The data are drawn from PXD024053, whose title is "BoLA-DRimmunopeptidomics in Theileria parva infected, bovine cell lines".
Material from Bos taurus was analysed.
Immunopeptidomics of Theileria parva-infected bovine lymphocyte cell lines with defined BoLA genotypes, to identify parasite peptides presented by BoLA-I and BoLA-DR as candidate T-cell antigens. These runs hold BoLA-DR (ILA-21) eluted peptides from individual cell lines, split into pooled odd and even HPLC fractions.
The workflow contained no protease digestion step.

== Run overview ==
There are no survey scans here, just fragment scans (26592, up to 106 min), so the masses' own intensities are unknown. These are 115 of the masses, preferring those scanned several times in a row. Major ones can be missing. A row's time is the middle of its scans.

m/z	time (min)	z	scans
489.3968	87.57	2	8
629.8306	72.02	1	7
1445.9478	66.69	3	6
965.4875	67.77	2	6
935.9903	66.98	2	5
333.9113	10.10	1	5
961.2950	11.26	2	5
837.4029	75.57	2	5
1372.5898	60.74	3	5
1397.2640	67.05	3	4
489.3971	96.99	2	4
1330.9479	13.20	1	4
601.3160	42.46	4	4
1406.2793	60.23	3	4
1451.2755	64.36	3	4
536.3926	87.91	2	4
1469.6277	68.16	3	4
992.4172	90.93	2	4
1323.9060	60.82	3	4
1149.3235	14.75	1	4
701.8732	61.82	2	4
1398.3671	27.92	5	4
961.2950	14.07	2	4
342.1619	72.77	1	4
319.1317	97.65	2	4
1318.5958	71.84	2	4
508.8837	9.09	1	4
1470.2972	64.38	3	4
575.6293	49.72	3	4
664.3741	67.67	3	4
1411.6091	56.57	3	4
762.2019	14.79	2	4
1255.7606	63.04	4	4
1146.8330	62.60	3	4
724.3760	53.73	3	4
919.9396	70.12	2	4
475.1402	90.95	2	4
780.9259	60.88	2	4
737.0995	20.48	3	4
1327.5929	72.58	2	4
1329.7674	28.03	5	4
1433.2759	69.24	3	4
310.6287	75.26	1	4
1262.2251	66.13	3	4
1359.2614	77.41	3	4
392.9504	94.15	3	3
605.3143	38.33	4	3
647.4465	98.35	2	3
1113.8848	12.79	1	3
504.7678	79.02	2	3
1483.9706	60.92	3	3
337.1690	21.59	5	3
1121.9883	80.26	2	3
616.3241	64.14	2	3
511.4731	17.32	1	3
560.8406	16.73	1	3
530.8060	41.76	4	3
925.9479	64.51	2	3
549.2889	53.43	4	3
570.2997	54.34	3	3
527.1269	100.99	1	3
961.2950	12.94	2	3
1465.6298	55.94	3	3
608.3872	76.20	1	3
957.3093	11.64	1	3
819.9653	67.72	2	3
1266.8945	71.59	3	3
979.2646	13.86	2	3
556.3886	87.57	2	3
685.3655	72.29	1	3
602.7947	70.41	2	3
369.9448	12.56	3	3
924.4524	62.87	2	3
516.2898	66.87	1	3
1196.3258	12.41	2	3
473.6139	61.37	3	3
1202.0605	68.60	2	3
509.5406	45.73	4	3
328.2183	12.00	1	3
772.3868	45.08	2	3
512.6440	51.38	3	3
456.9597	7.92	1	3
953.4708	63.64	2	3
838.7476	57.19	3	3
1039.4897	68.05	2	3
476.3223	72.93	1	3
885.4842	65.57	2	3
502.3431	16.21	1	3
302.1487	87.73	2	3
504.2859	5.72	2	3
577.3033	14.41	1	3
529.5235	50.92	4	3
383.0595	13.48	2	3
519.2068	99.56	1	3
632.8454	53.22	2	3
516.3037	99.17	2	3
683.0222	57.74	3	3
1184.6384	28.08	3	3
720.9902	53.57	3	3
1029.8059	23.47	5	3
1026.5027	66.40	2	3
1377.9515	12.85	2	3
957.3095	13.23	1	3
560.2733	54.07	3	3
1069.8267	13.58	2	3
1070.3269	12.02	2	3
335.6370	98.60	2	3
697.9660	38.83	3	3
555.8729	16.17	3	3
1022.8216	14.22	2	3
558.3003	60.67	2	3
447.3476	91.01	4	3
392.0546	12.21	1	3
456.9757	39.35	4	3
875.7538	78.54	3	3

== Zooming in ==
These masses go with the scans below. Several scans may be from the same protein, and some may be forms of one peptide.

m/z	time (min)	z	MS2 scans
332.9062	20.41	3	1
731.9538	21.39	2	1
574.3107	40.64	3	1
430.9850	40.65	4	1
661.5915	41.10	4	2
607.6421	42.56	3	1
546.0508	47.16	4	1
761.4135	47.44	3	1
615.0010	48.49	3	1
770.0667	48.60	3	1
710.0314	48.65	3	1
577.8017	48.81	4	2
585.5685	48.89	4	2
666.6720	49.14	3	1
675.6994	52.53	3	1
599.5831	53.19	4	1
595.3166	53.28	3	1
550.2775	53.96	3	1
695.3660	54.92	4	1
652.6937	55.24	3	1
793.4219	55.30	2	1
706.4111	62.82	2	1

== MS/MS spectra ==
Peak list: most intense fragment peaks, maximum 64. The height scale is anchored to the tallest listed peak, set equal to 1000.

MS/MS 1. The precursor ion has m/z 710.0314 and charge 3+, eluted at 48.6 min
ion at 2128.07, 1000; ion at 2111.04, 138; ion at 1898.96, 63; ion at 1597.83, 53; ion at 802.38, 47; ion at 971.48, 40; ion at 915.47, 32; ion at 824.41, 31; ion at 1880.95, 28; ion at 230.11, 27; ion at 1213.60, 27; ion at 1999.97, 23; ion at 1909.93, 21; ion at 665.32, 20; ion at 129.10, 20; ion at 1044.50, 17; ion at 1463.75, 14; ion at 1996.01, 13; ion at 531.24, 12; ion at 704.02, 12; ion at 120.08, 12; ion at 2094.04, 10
Peptide: KGSEEPPVFLEIHYKGSPN
How sure: confident, 99%
Peak assignments: 120.08 -> immonium F; 230.11 -> y2; 531.24 -> b5; 665.32 -> y6; 704.02 -> prec-H2O 3+; 802.38 -> y7; 824.41 -> b8; 915.47 -> y8; 971.48 -> b9; 1044.50 -> y9; 1213.60 -> b11; 1463.75 -> b13; 1597.83 -> y14; 1880.95 -> b17-H2O; 1898.96 -> b17; 1996.01 -> b18; 1999.97 -> y18; 2128.07 -> prec

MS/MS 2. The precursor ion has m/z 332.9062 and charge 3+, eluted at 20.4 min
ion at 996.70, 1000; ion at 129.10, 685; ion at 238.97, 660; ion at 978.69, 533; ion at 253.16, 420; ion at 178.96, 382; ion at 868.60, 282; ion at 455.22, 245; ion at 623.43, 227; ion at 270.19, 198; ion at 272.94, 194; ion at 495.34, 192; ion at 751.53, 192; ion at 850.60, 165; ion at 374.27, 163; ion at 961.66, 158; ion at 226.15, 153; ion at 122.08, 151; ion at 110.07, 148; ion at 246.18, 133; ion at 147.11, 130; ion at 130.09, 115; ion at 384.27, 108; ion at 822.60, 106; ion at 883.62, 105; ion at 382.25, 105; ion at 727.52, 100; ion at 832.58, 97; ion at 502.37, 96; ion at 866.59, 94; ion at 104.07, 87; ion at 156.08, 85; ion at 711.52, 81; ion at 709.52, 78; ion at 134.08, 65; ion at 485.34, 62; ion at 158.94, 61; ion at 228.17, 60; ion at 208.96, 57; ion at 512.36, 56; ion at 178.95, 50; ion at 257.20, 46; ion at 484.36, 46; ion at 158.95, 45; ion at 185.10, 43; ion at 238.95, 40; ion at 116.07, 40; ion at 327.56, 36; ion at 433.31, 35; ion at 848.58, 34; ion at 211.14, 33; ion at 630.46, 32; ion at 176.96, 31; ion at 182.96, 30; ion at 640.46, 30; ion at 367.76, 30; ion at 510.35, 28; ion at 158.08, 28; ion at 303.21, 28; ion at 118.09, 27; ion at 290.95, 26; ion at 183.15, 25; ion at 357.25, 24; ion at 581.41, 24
Peptide: LRPKKKVK
How sure: confident, 99%
Peak assignments: 129.10 -> y1-H2O; 130.09 -> y1-NH3; 147.11 -> y1; 228.17 -> y2-H2O; 246.18 -> y2; 253.16 -> b2-NH3; 270.19 -> b2; 303.21 -> b5-H2O 2+; 357.25 -> y3-NH3; 367.76 -> b6-NH3 2+; 374.27 -> y3; 382.25 -> RPK internal; 484.36 -> y4-H2O; 485.34 -> y4-NH3; 495.34 -> b4; 502.37 -> y4; 510.35 -> RPKK internal; 581.41 -> PKKKV internal; 623.43 -> b5; 630.46 -> y5; 727.52 -> y6; 751.53 -> b6; 822.60 -> a7; 832.58 -> b7-H2O; 850.60 -> b7; 866.59 -> y7-NH3; 883.62 -> y7; 996.70 -> prec

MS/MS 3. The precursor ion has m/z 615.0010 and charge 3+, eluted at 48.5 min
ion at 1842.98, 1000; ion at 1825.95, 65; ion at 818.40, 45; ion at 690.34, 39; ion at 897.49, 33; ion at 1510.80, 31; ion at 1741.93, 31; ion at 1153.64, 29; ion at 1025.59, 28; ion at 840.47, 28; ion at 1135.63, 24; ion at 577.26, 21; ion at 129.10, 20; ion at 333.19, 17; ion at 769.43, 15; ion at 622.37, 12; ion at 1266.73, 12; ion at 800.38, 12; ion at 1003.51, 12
Peptide: (pyro)-QQRLIFAGKQLEDGRT
How sure: confident, 99%
Peak assignments: 333.19 -> y3; 577.26 -> y5; 622.37 -> b5; 690.34 -> y6; 769.43 -> b6; 800.38 -> y7-H2O; 818.40 -> y7; 840.47 -> b7; 897.49 -> b8; 1003.51 -> y9; 1025.59 -> b9; 1135.63 -> b10-H2O; 1153.64 -> b10; 1266.73 -> b11; 1510.80 -> b13; 1842.98 -> prec

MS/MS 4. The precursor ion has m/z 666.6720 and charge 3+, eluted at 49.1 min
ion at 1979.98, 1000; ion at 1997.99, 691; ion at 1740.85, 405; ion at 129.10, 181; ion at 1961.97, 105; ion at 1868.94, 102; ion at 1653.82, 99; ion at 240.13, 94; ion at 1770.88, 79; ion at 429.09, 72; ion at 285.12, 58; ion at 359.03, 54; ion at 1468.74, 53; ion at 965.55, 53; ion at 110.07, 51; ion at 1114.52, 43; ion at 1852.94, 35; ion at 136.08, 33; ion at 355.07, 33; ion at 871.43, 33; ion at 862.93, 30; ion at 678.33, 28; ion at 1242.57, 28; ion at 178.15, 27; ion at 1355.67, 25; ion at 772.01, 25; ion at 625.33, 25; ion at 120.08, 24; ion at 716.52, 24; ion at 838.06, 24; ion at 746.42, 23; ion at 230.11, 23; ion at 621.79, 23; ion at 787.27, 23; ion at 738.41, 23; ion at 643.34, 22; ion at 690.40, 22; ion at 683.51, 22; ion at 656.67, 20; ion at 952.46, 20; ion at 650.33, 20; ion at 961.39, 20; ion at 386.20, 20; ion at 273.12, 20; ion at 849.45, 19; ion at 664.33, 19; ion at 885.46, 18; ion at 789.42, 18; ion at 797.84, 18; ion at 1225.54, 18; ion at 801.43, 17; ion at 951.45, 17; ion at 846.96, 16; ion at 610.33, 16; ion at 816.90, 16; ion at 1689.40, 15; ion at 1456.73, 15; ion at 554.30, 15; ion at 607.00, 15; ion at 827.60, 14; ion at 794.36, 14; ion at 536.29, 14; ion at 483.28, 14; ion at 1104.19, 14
Peptide: EKSGQIIQYDKFYIHE
How sure: confident, 99%
Peak assignments: 110.07 -> immonium H; 120.08 -> immonium F; 136.08 -> immonium Y; 240.13 -> b2-H2O; 273.12 -> SGQ internal; 285.12 -> y2; 386.20 -> SGQI internal; 621.79 -> y9 2+; 625.33 -> b6-H2O; 643.34 -> b6; 678.33 -> y10 2+; 738.41 -> b7-H2O; 951.45 -> y7; 1114.52 -> y8; 1225.54 -> y9-NH3; 1242.57 -> y9; 1355.67 -> y10; 1468.74 -> y11; 1653.82 -> y13; 1740.85 -> y14; 1868.94 -> y15; 1997.99 -> prec

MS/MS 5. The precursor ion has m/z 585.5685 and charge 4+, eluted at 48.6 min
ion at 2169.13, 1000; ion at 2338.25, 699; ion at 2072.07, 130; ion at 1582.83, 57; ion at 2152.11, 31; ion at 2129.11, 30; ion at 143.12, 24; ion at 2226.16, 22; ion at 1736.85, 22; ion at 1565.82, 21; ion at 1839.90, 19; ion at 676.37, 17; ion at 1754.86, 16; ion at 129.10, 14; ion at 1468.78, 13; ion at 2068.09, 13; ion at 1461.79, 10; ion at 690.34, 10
Peptide: GIPPDQQRLIFAGKQLEDGRT
How sure: possible, 60%
Peak assignments: 143.12 -> a2; 690.34 -> y6; 2072.07 -> y18; 2152.11 -> y19-NH3; 2169.13 -> y19

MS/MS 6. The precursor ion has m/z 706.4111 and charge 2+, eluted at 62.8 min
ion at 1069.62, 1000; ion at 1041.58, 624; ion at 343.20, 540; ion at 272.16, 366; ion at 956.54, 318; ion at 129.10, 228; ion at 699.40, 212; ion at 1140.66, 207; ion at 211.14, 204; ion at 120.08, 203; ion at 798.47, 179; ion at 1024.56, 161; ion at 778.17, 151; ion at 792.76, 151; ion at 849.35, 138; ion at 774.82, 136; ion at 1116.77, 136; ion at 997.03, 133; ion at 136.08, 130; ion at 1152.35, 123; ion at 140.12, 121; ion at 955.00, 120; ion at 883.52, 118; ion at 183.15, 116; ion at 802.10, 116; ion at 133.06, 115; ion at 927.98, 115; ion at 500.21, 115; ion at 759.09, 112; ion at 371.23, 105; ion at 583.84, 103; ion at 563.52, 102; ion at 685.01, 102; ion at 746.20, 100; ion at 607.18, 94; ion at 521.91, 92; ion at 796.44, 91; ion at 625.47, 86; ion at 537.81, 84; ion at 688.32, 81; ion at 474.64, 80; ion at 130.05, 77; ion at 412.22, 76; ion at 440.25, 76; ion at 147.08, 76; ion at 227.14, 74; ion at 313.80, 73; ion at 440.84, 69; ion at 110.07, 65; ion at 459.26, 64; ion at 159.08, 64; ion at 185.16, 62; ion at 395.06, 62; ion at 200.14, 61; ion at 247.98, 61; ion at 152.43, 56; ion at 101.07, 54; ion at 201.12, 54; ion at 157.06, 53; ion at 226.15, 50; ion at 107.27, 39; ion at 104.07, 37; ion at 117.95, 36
Peptide: SAIVSAAKLDLPIN
How sure: confident, 98%
Peak assignments: 133.06 -> y1; 159.08 -> b2; 183.15 -> LP-CO internal; 200.14 -> AK internal; 211.14 -> LP internal; 272.16 -> b3; 343.20 -> y3; 371.23 -> b4; 440.25 -> b5-H2O; 583.84 -> b12 2+; 883.52 -> y8; 956.54 -> b10; 1024.56 -> y10-NH3; 1041.58 -> y10; 1069.62 -> b11; 1140.66 -> y11

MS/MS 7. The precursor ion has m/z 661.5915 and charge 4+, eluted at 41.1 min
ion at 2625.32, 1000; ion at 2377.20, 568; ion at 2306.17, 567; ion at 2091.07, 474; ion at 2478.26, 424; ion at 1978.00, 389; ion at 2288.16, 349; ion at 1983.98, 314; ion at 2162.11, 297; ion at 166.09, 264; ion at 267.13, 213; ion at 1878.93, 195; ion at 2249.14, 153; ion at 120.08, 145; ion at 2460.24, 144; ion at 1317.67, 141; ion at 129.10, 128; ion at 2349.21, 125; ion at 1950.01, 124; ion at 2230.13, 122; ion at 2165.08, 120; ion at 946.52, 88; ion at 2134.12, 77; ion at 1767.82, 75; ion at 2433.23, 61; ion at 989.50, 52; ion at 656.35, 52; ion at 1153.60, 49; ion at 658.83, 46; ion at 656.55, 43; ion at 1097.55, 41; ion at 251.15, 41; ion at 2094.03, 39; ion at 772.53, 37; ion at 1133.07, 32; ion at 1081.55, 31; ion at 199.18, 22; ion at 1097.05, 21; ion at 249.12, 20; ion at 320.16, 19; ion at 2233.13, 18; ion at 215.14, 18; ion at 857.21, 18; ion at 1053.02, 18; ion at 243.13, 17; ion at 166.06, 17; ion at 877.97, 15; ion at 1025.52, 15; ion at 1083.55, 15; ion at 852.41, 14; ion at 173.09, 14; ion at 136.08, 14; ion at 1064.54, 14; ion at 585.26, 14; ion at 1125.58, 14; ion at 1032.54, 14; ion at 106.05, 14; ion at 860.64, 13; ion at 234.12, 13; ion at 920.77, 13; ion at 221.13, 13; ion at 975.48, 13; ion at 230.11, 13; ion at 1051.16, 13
Peptide: IHQKRAPDFHDKYGNAVLASGATF
How sure: probable, 90%
Peak assignments: 120.08 -> immonium F; 136.08 -> immonium Y; 166.09 -> y1; 173.09 -> AT internal; 230.11 -> GAT internal; 249.12 -> y2-H2O; 251.15 -> b2; 267.13 -> y2; 320.16 -> y3-H2O; 946.52 -> b8; 989.50 -> b17 2+; 1081.55 -> b19 2+; 1133.07 -> y21 2+; 1153.60 -> b21 2+; 1878.93 -> b16; 1950.01 -> a17; 1978.00 -> b17; 2091.07 -> b18; 2134.12 -> a19; 2162.11 -> b19; 2249.14 -> b20; 2288.16 -> b21-H2O; 2306.17 -> b21; 2349.21 -> a22; 2377.20 -> b22; 2460.24 -> b23-H2O; 2478.26 -> b23

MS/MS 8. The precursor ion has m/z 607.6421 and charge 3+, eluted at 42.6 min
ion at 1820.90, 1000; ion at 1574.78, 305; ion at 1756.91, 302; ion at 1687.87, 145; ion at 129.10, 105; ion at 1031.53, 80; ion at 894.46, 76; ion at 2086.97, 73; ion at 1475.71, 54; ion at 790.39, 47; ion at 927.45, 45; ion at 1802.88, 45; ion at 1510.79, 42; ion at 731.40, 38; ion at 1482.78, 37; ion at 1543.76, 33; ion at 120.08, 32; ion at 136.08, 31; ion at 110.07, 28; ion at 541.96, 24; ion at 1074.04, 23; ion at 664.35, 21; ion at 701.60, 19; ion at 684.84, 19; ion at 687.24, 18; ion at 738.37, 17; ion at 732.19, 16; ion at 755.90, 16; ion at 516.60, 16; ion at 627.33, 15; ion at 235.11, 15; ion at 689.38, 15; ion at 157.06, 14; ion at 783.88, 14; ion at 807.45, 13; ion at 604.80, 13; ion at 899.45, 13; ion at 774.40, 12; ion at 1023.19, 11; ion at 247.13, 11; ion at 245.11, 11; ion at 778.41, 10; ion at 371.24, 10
Peptide: RM(ox)PLFEHYTRQVID
How sure: probable, 90%
Peak assignments: 110.07 -> immonium H; 120.08 -> immonium F; 136.08 -> immonium Y; 247.13 -> y2; 731.40 -> y6; 790.39 -> b6; 894.46 -> y7; 899.45 -> a7; 927.45 -> b7; 1031.53 -> y8; 1475.71 -> b11; 1510.79 -> b12-CH4SO; 1574.78 -> b12; 1687.87 -> b13; 1820.90 -> prec

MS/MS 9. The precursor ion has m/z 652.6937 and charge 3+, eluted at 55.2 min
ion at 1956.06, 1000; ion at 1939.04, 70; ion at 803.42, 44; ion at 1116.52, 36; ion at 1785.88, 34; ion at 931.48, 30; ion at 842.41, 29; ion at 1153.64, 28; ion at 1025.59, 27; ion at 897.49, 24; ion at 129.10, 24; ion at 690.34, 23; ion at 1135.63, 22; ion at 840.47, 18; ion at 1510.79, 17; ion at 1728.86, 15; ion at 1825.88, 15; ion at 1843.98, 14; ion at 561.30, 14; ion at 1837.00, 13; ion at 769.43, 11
Compared with scan 3, this peptide measures about 113.08 Da heavier. The peaks in common include scan 3's b6, b7, b8, b9, b10 and b13. Shifted by that mass: scan 3's y5 to 690.34 (y6 here), y6 to 803.42 (y7 here), y7 to 931.48 (y8 here).
Peptide: (pyro)-QQRLIFAGKQLEDGRTL
How sure: confident, 99%
Peak assignments: 561.30 -> y5; 690.34 -> y6; 769.43 -> b6; 803.42 -> y7; 840.47 -> b7; 897.49 -> b8; 931.48 -> y8; 1025.59 -> b9; 1135.63 -> b10-H2O; 1153.64 -> b10; 1510.79 -> b13; 1956.06 -> prec

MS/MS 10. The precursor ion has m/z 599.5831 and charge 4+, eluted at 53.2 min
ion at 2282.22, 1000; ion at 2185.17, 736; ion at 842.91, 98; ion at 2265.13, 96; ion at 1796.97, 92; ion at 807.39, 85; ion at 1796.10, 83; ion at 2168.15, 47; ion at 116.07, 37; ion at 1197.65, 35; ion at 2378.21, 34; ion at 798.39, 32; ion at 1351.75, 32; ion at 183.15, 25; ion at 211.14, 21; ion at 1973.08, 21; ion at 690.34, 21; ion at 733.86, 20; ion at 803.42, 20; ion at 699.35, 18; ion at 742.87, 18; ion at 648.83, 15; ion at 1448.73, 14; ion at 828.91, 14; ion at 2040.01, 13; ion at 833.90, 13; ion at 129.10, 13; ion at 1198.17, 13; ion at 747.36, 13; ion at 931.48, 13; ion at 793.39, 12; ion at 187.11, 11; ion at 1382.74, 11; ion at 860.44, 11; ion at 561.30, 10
Against scan 9, this peptide measures about 439.24 Da heavier. Shared peaks include scan 9's y5, y6, y7 and y8.
Peptide: IPPDQQRLIFAGKQLEDGRTL
How sure: probable, 90%
Peak assignments: 183.15 -> a2; 211.14 -> b2; 561.30 -> y5; 690.34 -> y6; 803.42 -> y7; 931.48 -> y8; 1973.08 -> y17; 2168.15 -> y19-NH3; 2185.17 -> y19; 2282.22 -> y20

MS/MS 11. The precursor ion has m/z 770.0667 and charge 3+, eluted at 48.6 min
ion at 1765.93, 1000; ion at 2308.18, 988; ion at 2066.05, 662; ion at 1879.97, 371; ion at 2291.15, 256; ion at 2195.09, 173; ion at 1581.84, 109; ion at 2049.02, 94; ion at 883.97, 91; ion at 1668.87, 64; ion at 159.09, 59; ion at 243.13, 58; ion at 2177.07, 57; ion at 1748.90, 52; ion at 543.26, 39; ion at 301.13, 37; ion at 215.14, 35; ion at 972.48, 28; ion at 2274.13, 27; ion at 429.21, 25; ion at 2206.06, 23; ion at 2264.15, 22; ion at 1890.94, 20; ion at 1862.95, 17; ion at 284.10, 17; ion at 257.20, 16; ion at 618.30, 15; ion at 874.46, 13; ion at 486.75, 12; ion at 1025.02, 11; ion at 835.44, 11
Peptide: IEWNPSPVGRVTPKEWREQ
How sure: probable, 90%
Peak assignments: 159.09 -> immonium W; 215.14 -> a2; 243.13 -> b2; 301.13 -> WN internal; 429.21 -> b3; 486.75 -> y7 2+; 543.26 -> b4; 618.30 -> y4; 874.46 -> y15-H2O 2+; 972.48 -> y7; 1025.02 -> y17-NH3 2+; 1581.84 -> y13; 1668.87 -> y14; 1748.90 -> y15-NH3; 1765.93 -> y15; 1862.95 -> y16-NH3; 1879.97 -> y16; 2049.02 -> y17-NH3; 2066.05 -> y17; 2177.07 -> y18-H2O; 2195.09 -> y18; 2308.18 -> prec

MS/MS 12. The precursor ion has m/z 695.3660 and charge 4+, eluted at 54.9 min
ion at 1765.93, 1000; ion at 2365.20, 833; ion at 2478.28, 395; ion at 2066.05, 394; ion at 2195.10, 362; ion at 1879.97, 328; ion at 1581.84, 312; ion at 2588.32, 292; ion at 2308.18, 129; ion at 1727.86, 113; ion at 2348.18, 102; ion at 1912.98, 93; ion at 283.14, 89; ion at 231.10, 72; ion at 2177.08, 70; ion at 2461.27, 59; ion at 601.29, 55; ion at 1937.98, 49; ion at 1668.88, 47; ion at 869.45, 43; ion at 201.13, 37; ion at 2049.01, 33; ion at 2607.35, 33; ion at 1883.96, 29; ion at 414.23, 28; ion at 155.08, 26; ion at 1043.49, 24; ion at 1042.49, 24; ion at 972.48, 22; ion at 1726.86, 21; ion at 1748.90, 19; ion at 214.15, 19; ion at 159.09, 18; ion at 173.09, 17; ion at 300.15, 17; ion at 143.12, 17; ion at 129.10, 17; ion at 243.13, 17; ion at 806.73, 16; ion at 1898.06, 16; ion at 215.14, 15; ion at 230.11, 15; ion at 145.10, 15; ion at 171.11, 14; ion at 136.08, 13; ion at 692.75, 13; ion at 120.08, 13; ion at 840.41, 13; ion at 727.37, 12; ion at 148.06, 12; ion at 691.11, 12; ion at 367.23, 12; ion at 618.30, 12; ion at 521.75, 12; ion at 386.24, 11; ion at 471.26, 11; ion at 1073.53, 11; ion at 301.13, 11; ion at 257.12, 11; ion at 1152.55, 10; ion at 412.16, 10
Against scan 11, this peptide measures about 470.26 Da heavier. The peaks in common include scan 11's y4, y7, y13, y14, y15, y16, y17 and y18.
Peptide: ATQIGIEWNPSPVGRVTPKEWREQ
How sure: confident, 99%
Peak assignments: 143.12 -> IG-CO internal; 145.10 -> a2; 155.08 -> b2-H2O; 159.09 -> immonium W; 171.11 -> IG internal; 173.09 -> b2; 215.14 -> IE-CO internal; 230.11 -> TQ internal; 243.13 -> IE internal; 283.14 -> b3-H2O; 300.15 -> GIE internal; 301.13 -> WN internal; 386.24 -> a4; 414.23 -> b4; 471.26 -> b5; 618.30 -> y4; 691.11 -> prec-NH3 4+; 869.45 -> y22 3+; 972.48 -> y7; 1073.53 -> y8; 1581.84 -> y13; 1668.88 -> y14; 1748.90 -> y15-NH3; 1765.93 -> y15; 1879.97 -> y16; 2049.01 -> y17-NH3; 2066.05 -> y17; 2177.08 -> y18-H2O; 2195.10 -> y18; 2308.18 -> y19; 2348.18 -> y20-NH3; 2365.20 -> y20; 2461.27 -> y21-NH3; 2478.28 -> y21; 2588.32 -> y22-H2O

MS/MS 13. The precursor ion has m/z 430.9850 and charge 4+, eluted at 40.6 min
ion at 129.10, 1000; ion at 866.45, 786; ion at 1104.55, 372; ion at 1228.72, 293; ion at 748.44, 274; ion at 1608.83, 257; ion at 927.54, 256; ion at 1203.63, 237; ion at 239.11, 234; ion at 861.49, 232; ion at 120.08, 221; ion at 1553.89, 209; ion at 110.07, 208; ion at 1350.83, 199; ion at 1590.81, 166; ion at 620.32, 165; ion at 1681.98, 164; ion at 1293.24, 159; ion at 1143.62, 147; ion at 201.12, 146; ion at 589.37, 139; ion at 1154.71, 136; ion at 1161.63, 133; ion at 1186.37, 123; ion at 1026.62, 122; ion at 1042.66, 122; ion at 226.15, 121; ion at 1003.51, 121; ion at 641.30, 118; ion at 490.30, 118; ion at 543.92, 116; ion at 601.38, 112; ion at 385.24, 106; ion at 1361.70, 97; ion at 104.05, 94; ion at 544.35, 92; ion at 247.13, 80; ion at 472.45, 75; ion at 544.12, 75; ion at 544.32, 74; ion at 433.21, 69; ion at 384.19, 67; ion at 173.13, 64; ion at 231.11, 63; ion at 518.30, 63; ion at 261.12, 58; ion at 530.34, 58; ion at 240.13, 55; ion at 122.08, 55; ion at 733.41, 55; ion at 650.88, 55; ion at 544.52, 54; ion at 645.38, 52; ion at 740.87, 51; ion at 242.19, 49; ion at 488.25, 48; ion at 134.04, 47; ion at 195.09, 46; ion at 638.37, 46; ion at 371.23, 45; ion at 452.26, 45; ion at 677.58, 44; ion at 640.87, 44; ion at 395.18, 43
Peptide: LKEFVTHPKWAHLD
How sure: confident, 99%
Peak assignments: 110.07 -> immonium H; 120.08 -> immonium F; 134.04 -> y1; 242.19 -> b2; 247.13 -> y2; 371.23 -> b3; 384.19 -> y3; 395.18 -> WAH internal; 490.30 -> a4; 518.30 -> b4; 641.30 -> y5; 733.41 -> PKWAHL internal; 866.45 -> y7; 1003.51 -> y8; 1104.55 -> y9; 1203.63 -> y10; 1590.81 -> y13-NH3

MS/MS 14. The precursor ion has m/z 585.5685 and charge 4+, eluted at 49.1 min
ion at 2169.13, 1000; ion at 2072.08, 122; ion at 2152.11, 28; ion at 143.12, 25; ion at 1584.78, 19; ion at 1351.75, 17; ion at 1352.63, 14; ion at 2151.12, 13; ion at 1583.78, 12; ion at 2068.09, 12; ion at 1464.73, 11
Peptide: GIPPDQQRLIFAGKQLEDGRT
How sure: possible, 60%
Peak assignments: 143.12 -> a2; 2072.08 -> y18; 2151.12 -> y19-H2O; 2152.11 -> y19-NH3; 2169.13 -> y19

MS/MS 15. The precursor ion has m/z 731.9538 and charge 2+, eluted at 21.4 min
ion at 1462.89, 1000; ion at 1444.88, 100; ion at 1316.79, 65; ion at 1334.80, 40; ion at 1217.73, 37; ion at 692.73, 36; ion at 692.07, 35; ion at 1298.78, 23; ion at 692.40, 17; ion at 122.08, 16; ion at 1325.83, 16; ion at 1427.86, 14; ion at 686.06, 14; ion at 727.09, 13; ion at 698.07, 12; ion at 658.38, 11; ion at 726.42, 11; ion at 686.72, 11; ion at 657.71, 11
Peptide: HTNNLRPKKKVK
How sure: probable, 90%
Peak assignments: 1217.73 -> b10; 1298.78 -> b11-H2O; 1316.79 -> b11; 1325.83 -> y11; 1462.89 -> prec

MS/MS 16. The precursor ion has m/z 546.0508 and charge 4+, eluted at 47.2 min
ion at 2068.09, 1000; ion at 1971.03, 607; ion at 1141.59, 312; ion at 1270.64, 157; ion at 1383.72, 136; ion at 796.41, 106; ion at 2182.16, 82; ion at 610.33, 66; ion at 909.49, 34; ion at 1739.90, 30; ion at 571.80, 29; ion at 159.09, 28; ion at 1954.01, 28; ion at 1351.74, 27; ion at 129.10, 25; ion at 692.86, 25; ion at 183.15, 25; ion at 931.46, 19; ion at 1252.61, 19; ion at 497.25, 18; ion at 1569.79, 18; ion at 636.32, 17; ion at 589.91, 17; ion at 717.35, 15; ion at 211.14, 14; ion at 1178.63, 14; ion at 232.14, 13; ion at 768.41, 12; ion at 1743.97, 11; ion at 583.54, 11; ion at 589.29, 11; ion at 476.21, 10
Relative to scan 10, the neutral mass is about 214.13 Da lighter. Shared peaks include scan 10's b2. Moved by the same mass: that scan's y6 to 476.21 (y4 here), y7 to 589.29 (y5 here), y8 to 717.35 (y6 here), y19 to 1971.03 (y17 here), y20 to 2068.09 (y18 here).
Peptide: IPPDQQRLIFAGKQLEDGR
How sure: probable, 90%
Peak assignments: 183.15 -> a2; 211.14 -> b2; 232.14 -> y2; 476.21 -> y4; 589.29 -> y5; 717.35 -> y6; 909.49 -> b16-NH3 2+; 1954.01 -> y17-NH3; 1971.03 -> y17; 2068.09 -> y18

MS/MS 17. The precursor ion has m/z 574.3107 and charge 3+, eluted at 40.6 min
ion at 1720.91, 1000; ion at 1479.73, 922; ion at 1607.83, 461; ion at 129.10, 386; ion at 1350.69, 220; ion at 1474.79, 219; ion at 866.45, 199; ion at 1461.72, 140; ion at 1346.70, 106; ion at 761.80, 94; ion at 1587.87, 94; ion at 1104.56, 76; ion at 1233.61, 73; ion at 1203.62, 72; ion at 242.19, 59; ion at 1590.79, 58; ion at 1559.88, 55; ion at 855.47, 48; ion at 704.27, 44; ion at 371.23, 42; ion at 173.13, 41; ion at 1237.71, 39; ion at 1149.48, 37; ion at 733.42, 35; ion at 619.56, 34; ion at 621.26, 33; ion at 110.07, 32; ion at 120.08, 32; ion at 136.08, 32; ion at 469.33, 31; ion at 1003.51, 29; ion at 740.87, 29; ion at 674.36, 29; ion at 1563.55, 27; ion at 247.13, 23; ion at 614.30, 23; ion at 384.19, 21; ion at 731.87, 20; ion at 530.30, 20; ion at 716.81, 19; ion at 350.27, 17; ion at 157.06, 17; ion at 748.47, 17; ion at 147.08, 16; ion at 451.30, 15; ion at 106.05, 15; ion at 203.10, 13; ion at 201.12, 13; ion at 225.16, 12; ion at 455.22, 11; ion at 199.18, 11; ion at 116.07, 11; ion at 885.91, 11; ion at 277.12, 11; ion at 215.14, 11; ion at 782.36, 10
The same neutral mass as scan 13, in a different charge state and at about the same time. Shared peaks include that scan's b2, b3, y2, y3, y7, y8, y9 and y10.
Peptide: LKEFVTHPKWAHLD
How sure: confident, 99%
Peak assignments: 110.07 -> immonium H; 120.08 -> immonium F; 173.13 -> VT-CO internal; 201.12 -> VT internal; 225.16 -> b2-NH3; 242.19 -> b2; 247.13 -> y2; 277.12 -> EF internal; 371.23 -> b3; 384.19 -> y3; 455.22 -> y4; 855.47 -> b7; 866.45 -> y7; 1003.51 -> y8; 1104.56 -> y9; 1203.62 -> y10; 1350.69 -> y11; 1461.72 -> y12-H2O; 1474.79 -> b12; 1479.73 -> y12; 1559.88 -> a13; 1587.87 -> b13; 1590.79 -> y13-NH3; 1607.83 -> y13; 1720.91 -> prec

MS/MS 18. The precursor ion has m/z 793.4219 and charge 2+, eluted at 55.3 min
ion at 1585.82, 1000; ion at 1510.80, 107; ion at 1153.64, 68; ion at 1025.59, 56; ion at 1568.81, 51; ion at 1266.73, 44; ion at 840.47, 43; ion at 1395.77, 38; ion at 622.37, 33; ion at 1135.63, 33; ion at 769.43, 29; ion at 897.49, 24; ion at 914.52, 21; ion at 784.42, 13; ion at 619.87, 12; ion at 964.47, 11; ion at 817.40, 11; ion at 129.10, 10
Against scan 3, this peptide measures about 257.15 Da lighter. The peaks in common include scan 3's b5, b6, b7, b8, b9, b10, b11 and b13.
Peptide: (pyro)-QQRLIFAGKQLEDG
How sure: confident, 99%
Peak assignments: 622.37 -> b5; 769.43 -> b6; 784.42 -> prec-H2O 2+; 817.40 -> y8; 840.47 -> b7; 897.49 -> b8; 964.47 -> y9; 1025.59 -> b9; 1135.63 -> b10-H2O; 1153.64 -> b10; 1266.73 -> b11; 1395.77 -> b12; 1510.80 -> b13

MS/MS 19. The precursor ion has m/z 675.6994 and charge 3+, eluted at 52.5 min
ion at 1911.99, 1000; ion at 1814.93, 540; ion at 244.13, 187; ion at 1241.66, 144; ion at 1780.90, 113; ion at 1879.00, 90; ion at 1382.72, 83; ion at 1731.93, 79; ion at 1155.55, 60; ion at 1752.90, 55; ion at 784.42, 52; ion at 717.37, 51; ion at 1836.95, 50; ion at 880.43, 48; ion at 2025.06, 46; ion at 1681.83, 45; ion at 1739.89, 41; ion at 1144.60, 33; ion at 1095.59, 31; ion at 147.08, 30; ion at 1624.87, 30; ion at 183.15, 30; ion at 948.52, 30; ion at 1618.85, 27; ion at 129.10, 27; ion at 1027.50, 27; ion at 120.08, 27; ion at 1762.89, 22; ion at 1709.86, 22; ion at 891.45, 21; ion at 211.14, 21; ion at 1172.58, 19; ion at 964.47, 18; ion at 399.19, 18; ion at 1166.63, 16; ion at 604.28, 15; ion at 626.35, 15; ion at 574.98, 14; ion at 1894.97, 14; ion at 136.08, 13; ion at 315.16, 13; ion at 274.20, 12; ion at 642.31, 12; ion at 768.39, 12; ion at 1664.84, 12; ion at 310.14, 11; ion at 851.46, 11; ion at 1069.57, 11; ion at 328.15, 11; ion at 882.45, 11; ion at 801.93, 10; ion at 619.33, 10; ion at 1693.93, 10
Peptide: IQDKEGIPPDQQRLIFAG
How sure: probable, 90%
Peak assignments: 120.08 -> immonium F; 147.08 -> y2; 183.15 -> IP-CO internal; 211.14 -> IP internal; 310.14 -> PPD internal; 784.42 -> b7; 1144.60 -> y10; 1241.66 -> y11; 1618.85 -> b14; 1731.93 -> b15; 1879.00 -> b16; 1894.97 -> y17-NH3; 1911.99 -> y17; 2025.06 -> prec
Likely co-fragmented peptide: RENGFIYFQKVPTEAPQ, charge 3, m/z 675.35; its peaks: 244.13 -> y2; 315.16 -> y3; 604.28 -> b5; 717.37 -> b6; 880.43 -> b7; 1027.50 -> b8; 1155.55 -> b9; 1382.72 -> b11; 1709.86 -> b14; 1780.90 -> b15

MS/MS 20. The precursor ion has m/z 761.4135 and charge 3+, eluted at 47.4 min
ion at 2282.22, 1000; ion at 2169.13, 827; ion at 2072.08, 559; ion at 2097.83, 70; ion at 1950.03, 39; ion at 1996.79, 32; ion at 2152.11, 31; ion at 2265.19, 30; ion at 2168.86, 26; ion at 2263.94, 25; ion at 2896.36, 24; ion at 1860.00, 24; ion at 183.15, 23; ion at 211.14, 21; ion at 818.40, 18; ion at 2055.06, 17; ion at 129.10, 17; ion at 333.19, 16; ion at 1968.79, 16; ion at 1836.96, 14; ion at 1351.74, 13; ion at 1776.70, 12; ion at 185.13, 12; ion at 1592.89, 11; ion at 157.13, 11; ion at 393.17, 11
Relative to scan 16, the neutral mass is about 101.04 Da heavier. Recurring here: that scan's b2. Moved by the same mass: that scan's y2 to 333.19 (y3 here), y6 to 818.40 (y7 here), y17 to 2072.08 (y18 here), y18 to 2169.13 (y19 here).
Peptide: IPPDQQRLIFAGKQLEDGRT
How sure: probable, 90%
Peak assignments: 183.15 -> a2; 211.14 -> b2; 333.19 -> y3; 818.40 -> y7; 1592.89 -> b14; 1860.00 -> y16; 1950.03 -> b17; 2055.06 -> y18-NH3; 2072.08 -> y18; 2152.11 -> y19-NH3; 2169.13 -> y19; 2282.22 -> prec

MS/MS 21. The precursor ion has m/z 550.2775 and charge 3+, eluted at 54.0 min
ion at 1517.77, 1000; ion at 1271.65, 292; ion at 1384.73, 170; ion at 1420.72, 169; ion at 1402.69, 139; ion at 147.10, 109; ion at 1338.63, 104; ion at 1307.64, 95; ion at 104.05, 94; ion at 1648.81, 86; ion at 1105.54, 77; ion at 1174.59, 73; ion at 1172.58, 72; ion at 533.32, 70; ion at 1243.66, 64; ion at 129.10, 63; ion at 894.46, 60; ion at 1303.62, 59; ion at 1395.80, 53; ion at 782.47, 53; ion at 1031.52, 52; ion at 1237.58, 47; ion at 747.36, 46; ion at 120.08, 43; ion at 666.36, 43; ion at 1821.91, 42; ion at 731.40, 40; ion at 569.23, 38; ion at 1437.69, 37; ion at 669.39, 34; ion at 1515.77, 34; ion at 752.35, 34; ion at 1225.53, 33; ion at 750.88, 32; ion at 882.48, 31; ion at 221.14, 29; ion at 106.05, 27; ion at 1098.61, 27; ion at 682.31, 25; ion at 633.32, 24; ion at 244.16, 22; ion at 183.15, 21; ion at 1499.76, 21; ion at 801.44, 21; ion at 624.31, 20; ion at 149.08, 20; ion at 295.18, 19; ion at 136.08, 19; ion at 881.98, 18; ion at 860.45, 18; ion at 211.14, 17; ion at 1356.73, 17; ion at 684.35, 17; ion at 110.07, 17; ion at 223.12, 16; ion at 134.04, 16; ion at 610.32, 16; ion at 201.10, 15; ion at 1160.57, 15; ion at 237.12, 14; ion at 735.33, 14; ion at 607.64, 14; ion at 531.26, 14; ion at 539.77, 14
Relative to scan 8, the neutral mass is about 172.09 Da lighter. Recurring here: that scan's y6, y7 and y8. Shifted by that mass: that scan's b11 to 1303.62 (b10 here), b12 to 1402.69 (b11 here), b13 to 1515.77 (b12 here).
Peptide: MPLFEHYTRQVID
How sure: confident, 99%
Peak assignments: 104.05 -> immonium M; 110.07 -> immonium H; 120.08 -> immonium F; 134.04 -> y1; 136.08 -> immonium Y; 183.15 -> PL-CO internal; 201.10 -> a2; 211.14 -> PL internal; 624.31 -> PLFEH internal; 731.40 -> y6; 894.46 -> y7; 1031.52 -> y8; 1160.57 -> y9; 1303.62 -> b10; 1307.64 -> y10; 1402.69 -> b11; 1420.72 -> y11; 1499.76 -> y12-H2O; 1515.77 -> b12; 1517.77 -> y12; 1648.81 -> prec

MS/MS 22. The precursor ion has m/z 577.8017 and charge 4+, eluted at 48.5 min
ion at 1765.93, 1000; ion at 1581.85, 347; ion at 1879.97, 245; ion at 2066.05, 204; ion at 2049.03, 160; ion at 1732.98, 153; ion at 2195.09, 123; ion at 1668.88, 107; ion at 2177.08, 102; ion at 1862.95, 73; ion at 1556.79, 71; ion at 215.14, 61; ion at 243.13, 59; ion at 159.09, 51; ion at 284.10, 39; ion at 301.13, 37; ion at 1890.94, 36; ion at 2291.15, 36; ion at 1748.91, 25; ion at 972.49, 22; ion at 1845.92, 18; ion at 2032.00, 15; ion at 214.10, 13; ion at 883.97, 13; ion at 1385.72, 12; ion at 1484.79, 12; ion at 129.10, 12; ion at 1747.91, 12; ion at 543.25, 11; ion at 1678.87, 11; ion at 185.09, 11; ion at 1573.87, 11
Same neutral mass as scan 11, in a different charge state and at about the same time. Shared peaks include scan 11's b4, y7, y13, y14, y15, y16, y17 and y18.
Peptide: IEWNPSPVGRVTPKEWREQ
How sure: confident, 99%
Peak assignments: 159.09 -> immonium W; 185.09 -> PS internal; 215.14 -> a2; 243.13 -> b2; 301.13 -> WN internal; 543.25 -> b4; 972.49 -> y7; 1385.72 -> y11; 1484.79 -> y12; 1581.85 -> y13; 1668.88 -> y14; 1747.91 -> y15-H2O; 1748.91 -> y15-NH3; 1765.93 -> y15; 1862.95 -> y16-NH3; 1879.97 -> y16; 2049.03 -> y17-NH3; 2066.05 -> y17; 2177.08 -> y18-H2O; 2195.09 -> y18

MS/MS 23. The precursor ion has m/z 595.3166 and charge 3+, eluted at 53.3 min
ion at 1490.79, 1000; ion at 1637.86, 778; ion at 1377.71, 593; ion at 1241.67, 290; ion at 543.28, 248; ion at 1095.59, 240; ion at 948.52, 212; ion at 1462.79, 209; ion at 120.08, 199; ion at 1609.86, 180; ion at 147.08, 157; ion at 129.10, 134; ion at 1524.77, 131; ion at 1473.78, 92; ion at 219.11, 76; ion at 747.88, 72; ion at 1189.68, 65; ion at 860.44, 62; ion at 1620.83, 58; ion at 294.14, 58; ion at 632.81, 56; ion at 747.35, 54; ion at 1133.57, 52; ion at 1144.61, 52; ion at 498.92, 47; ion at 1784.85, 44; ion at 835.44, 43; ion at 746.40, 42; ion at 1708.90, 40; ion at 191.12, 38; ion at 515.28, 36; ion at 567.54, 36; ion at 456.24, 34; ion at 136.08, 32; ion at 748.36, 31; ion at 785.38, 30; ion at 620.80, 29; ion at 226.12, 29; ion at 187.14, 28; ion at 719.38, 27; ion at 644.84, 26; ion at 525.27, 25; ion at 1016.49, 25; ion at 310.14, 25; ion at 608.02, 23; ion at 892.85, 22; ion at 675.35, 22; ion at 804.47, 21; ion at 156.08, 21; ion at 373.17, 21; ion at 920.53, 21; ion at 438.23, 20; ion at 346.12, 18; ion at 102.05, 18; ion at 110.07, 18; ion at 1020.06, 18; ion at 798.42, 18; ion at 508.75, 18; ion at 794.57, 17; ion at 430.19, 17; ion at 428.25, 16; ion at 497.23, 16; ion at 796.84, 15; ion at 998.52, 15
Relative to scan 19, this peptide measures about 241.15 Da lighter. The peaks in common include that scan's y2, y10 and y11. Moved by the same mass: scan 19's b7 to 543.28 (b5 here), b14 to 1377.71 (b12 here), b15 to 1490.79 (b13 here), b16 to 1637.86 (b14 here).
Peptide: DKEGIPPDQQRLIFAG
How sure: confident, 99%
Peak assignments: 102.05 -> immonium E; 120.08 -> immonium F; 147.08 -> y2; 191.12 -> FA-CO internal; 219.11 -> FA internal; 226.12 -> b2-H2O; 294.14 -> y3; 310.14 -> PPD internal; 373.17 -> b3; 428.25 -> KEGI internal; 430.19 -> b4; 515.28 -> y9-H2O 2+; 525.27 -> b5-H2O; 543.28 -> b5; 632.81 -> b11 2+; 804.47 -> y7; 1144.61 -> y10; 1241.67 -> y11; 1377.71 -> b12; 1462.79 -> a13; 1473.78 -> b13-NH3; 1490.79 -> b13; 1609.86 -> a14; 1620.83 -> b14-NH3; 1637.86 -> b14; 1708.90 -> b15

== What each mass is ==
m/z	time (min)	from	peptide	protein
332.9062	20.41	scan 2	LRPKKKVK	UBA52
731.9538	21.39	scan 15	HTNNLRPKKKVK	UBA52
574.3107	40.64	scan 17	LKEFVTHPKWAHLD	LAP3
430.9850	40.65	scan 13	LKEFVTHPKWAHLD	LAP3
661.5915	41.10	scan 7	IHQKRAPDFHDKYGNAVLASGATF	COX7B
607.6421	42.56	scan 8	RM(ox)PLFEHYTRQVID	LAP3
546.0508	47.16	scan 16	IPPDQQRLIFAGKQLEDGR	UBA52 (or a close relative)
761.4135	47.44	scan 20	IPPDQQRLIFAGKQLEDGRT	UBA52 (or a close relative)
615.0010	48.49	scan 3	(pyro)-QQRLIFAGKQLEDGRT	UBA52 (or a close relative)
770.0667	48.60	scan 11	IEWNPSPVGRVTPKEWREQ	COX7B
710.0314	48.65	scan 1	KGSEEPPVFLEIHYKGSPN	LAP3
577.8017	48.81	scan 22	IEWNPSPVGRVTPKEWREQ	COX7B
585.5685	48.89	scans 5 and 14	GIPPDQQRLIFAGKQLEDGRT (uncertain)	UBA52 (or a close relative), if the peptide is right
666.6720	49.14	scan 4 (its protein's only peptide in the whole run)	EKSGQIIQYDKFYIHE	HERC4 (rests on one peptide)
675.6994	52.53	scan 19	IQDKEGIPPDQQRLIFAG	UBA52 (or a close relative)
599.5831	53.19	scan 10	IPPDQQRLIFAGKQLEDGRTL	UBA52 (or a close relative)
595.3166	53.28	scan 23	DKEGIPPDQQRLIFAG	UBA52 (or a close relative)
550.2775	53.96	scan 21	MPLFEHYTRQVID	LAP3
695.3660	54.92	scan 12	ATQIGIEWNPSPVGRVTPKEWREQ	COX7B
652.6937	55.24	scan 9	(pyro)-QQRLIFAGKQLEDGRTL	UBA52 (or a close relative)
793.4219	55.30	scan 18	(pyro)-QQRLIFAGKQLEDG	UBA52 (or a close relative)
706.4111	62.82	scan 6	SAIVSAAKLDLPIN	LAP3

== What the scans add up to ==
- Scans 1, 6, 8, 13, 17 and 21: 5 peptides of Cytosol aminopeptidase (LAP3, P00727). These scans cover residues 253-271, 314-327, 431-444 and 468-481 of its 519 residues.
- Scans 2, 3, 9, 10, 15, 16, 18, 19, 20 and 23: 10 peptides of Ubiquitin-ribosomal protein eL40 fusion protein (UBA52, P63048). These scans cover residues 30-56 and 117-128 of its 128 residues. 8 of the peptides could also come from a close relative. Scans 5 and 14 may belong here too.
- Scans 7, 11, 12 and 22: 3 peptides of Cytochrome c oxidase subunit 7B, mitochondrial (COX7B, P13183). These scans cover residues 25-48 and 57-80 of its 80 residues.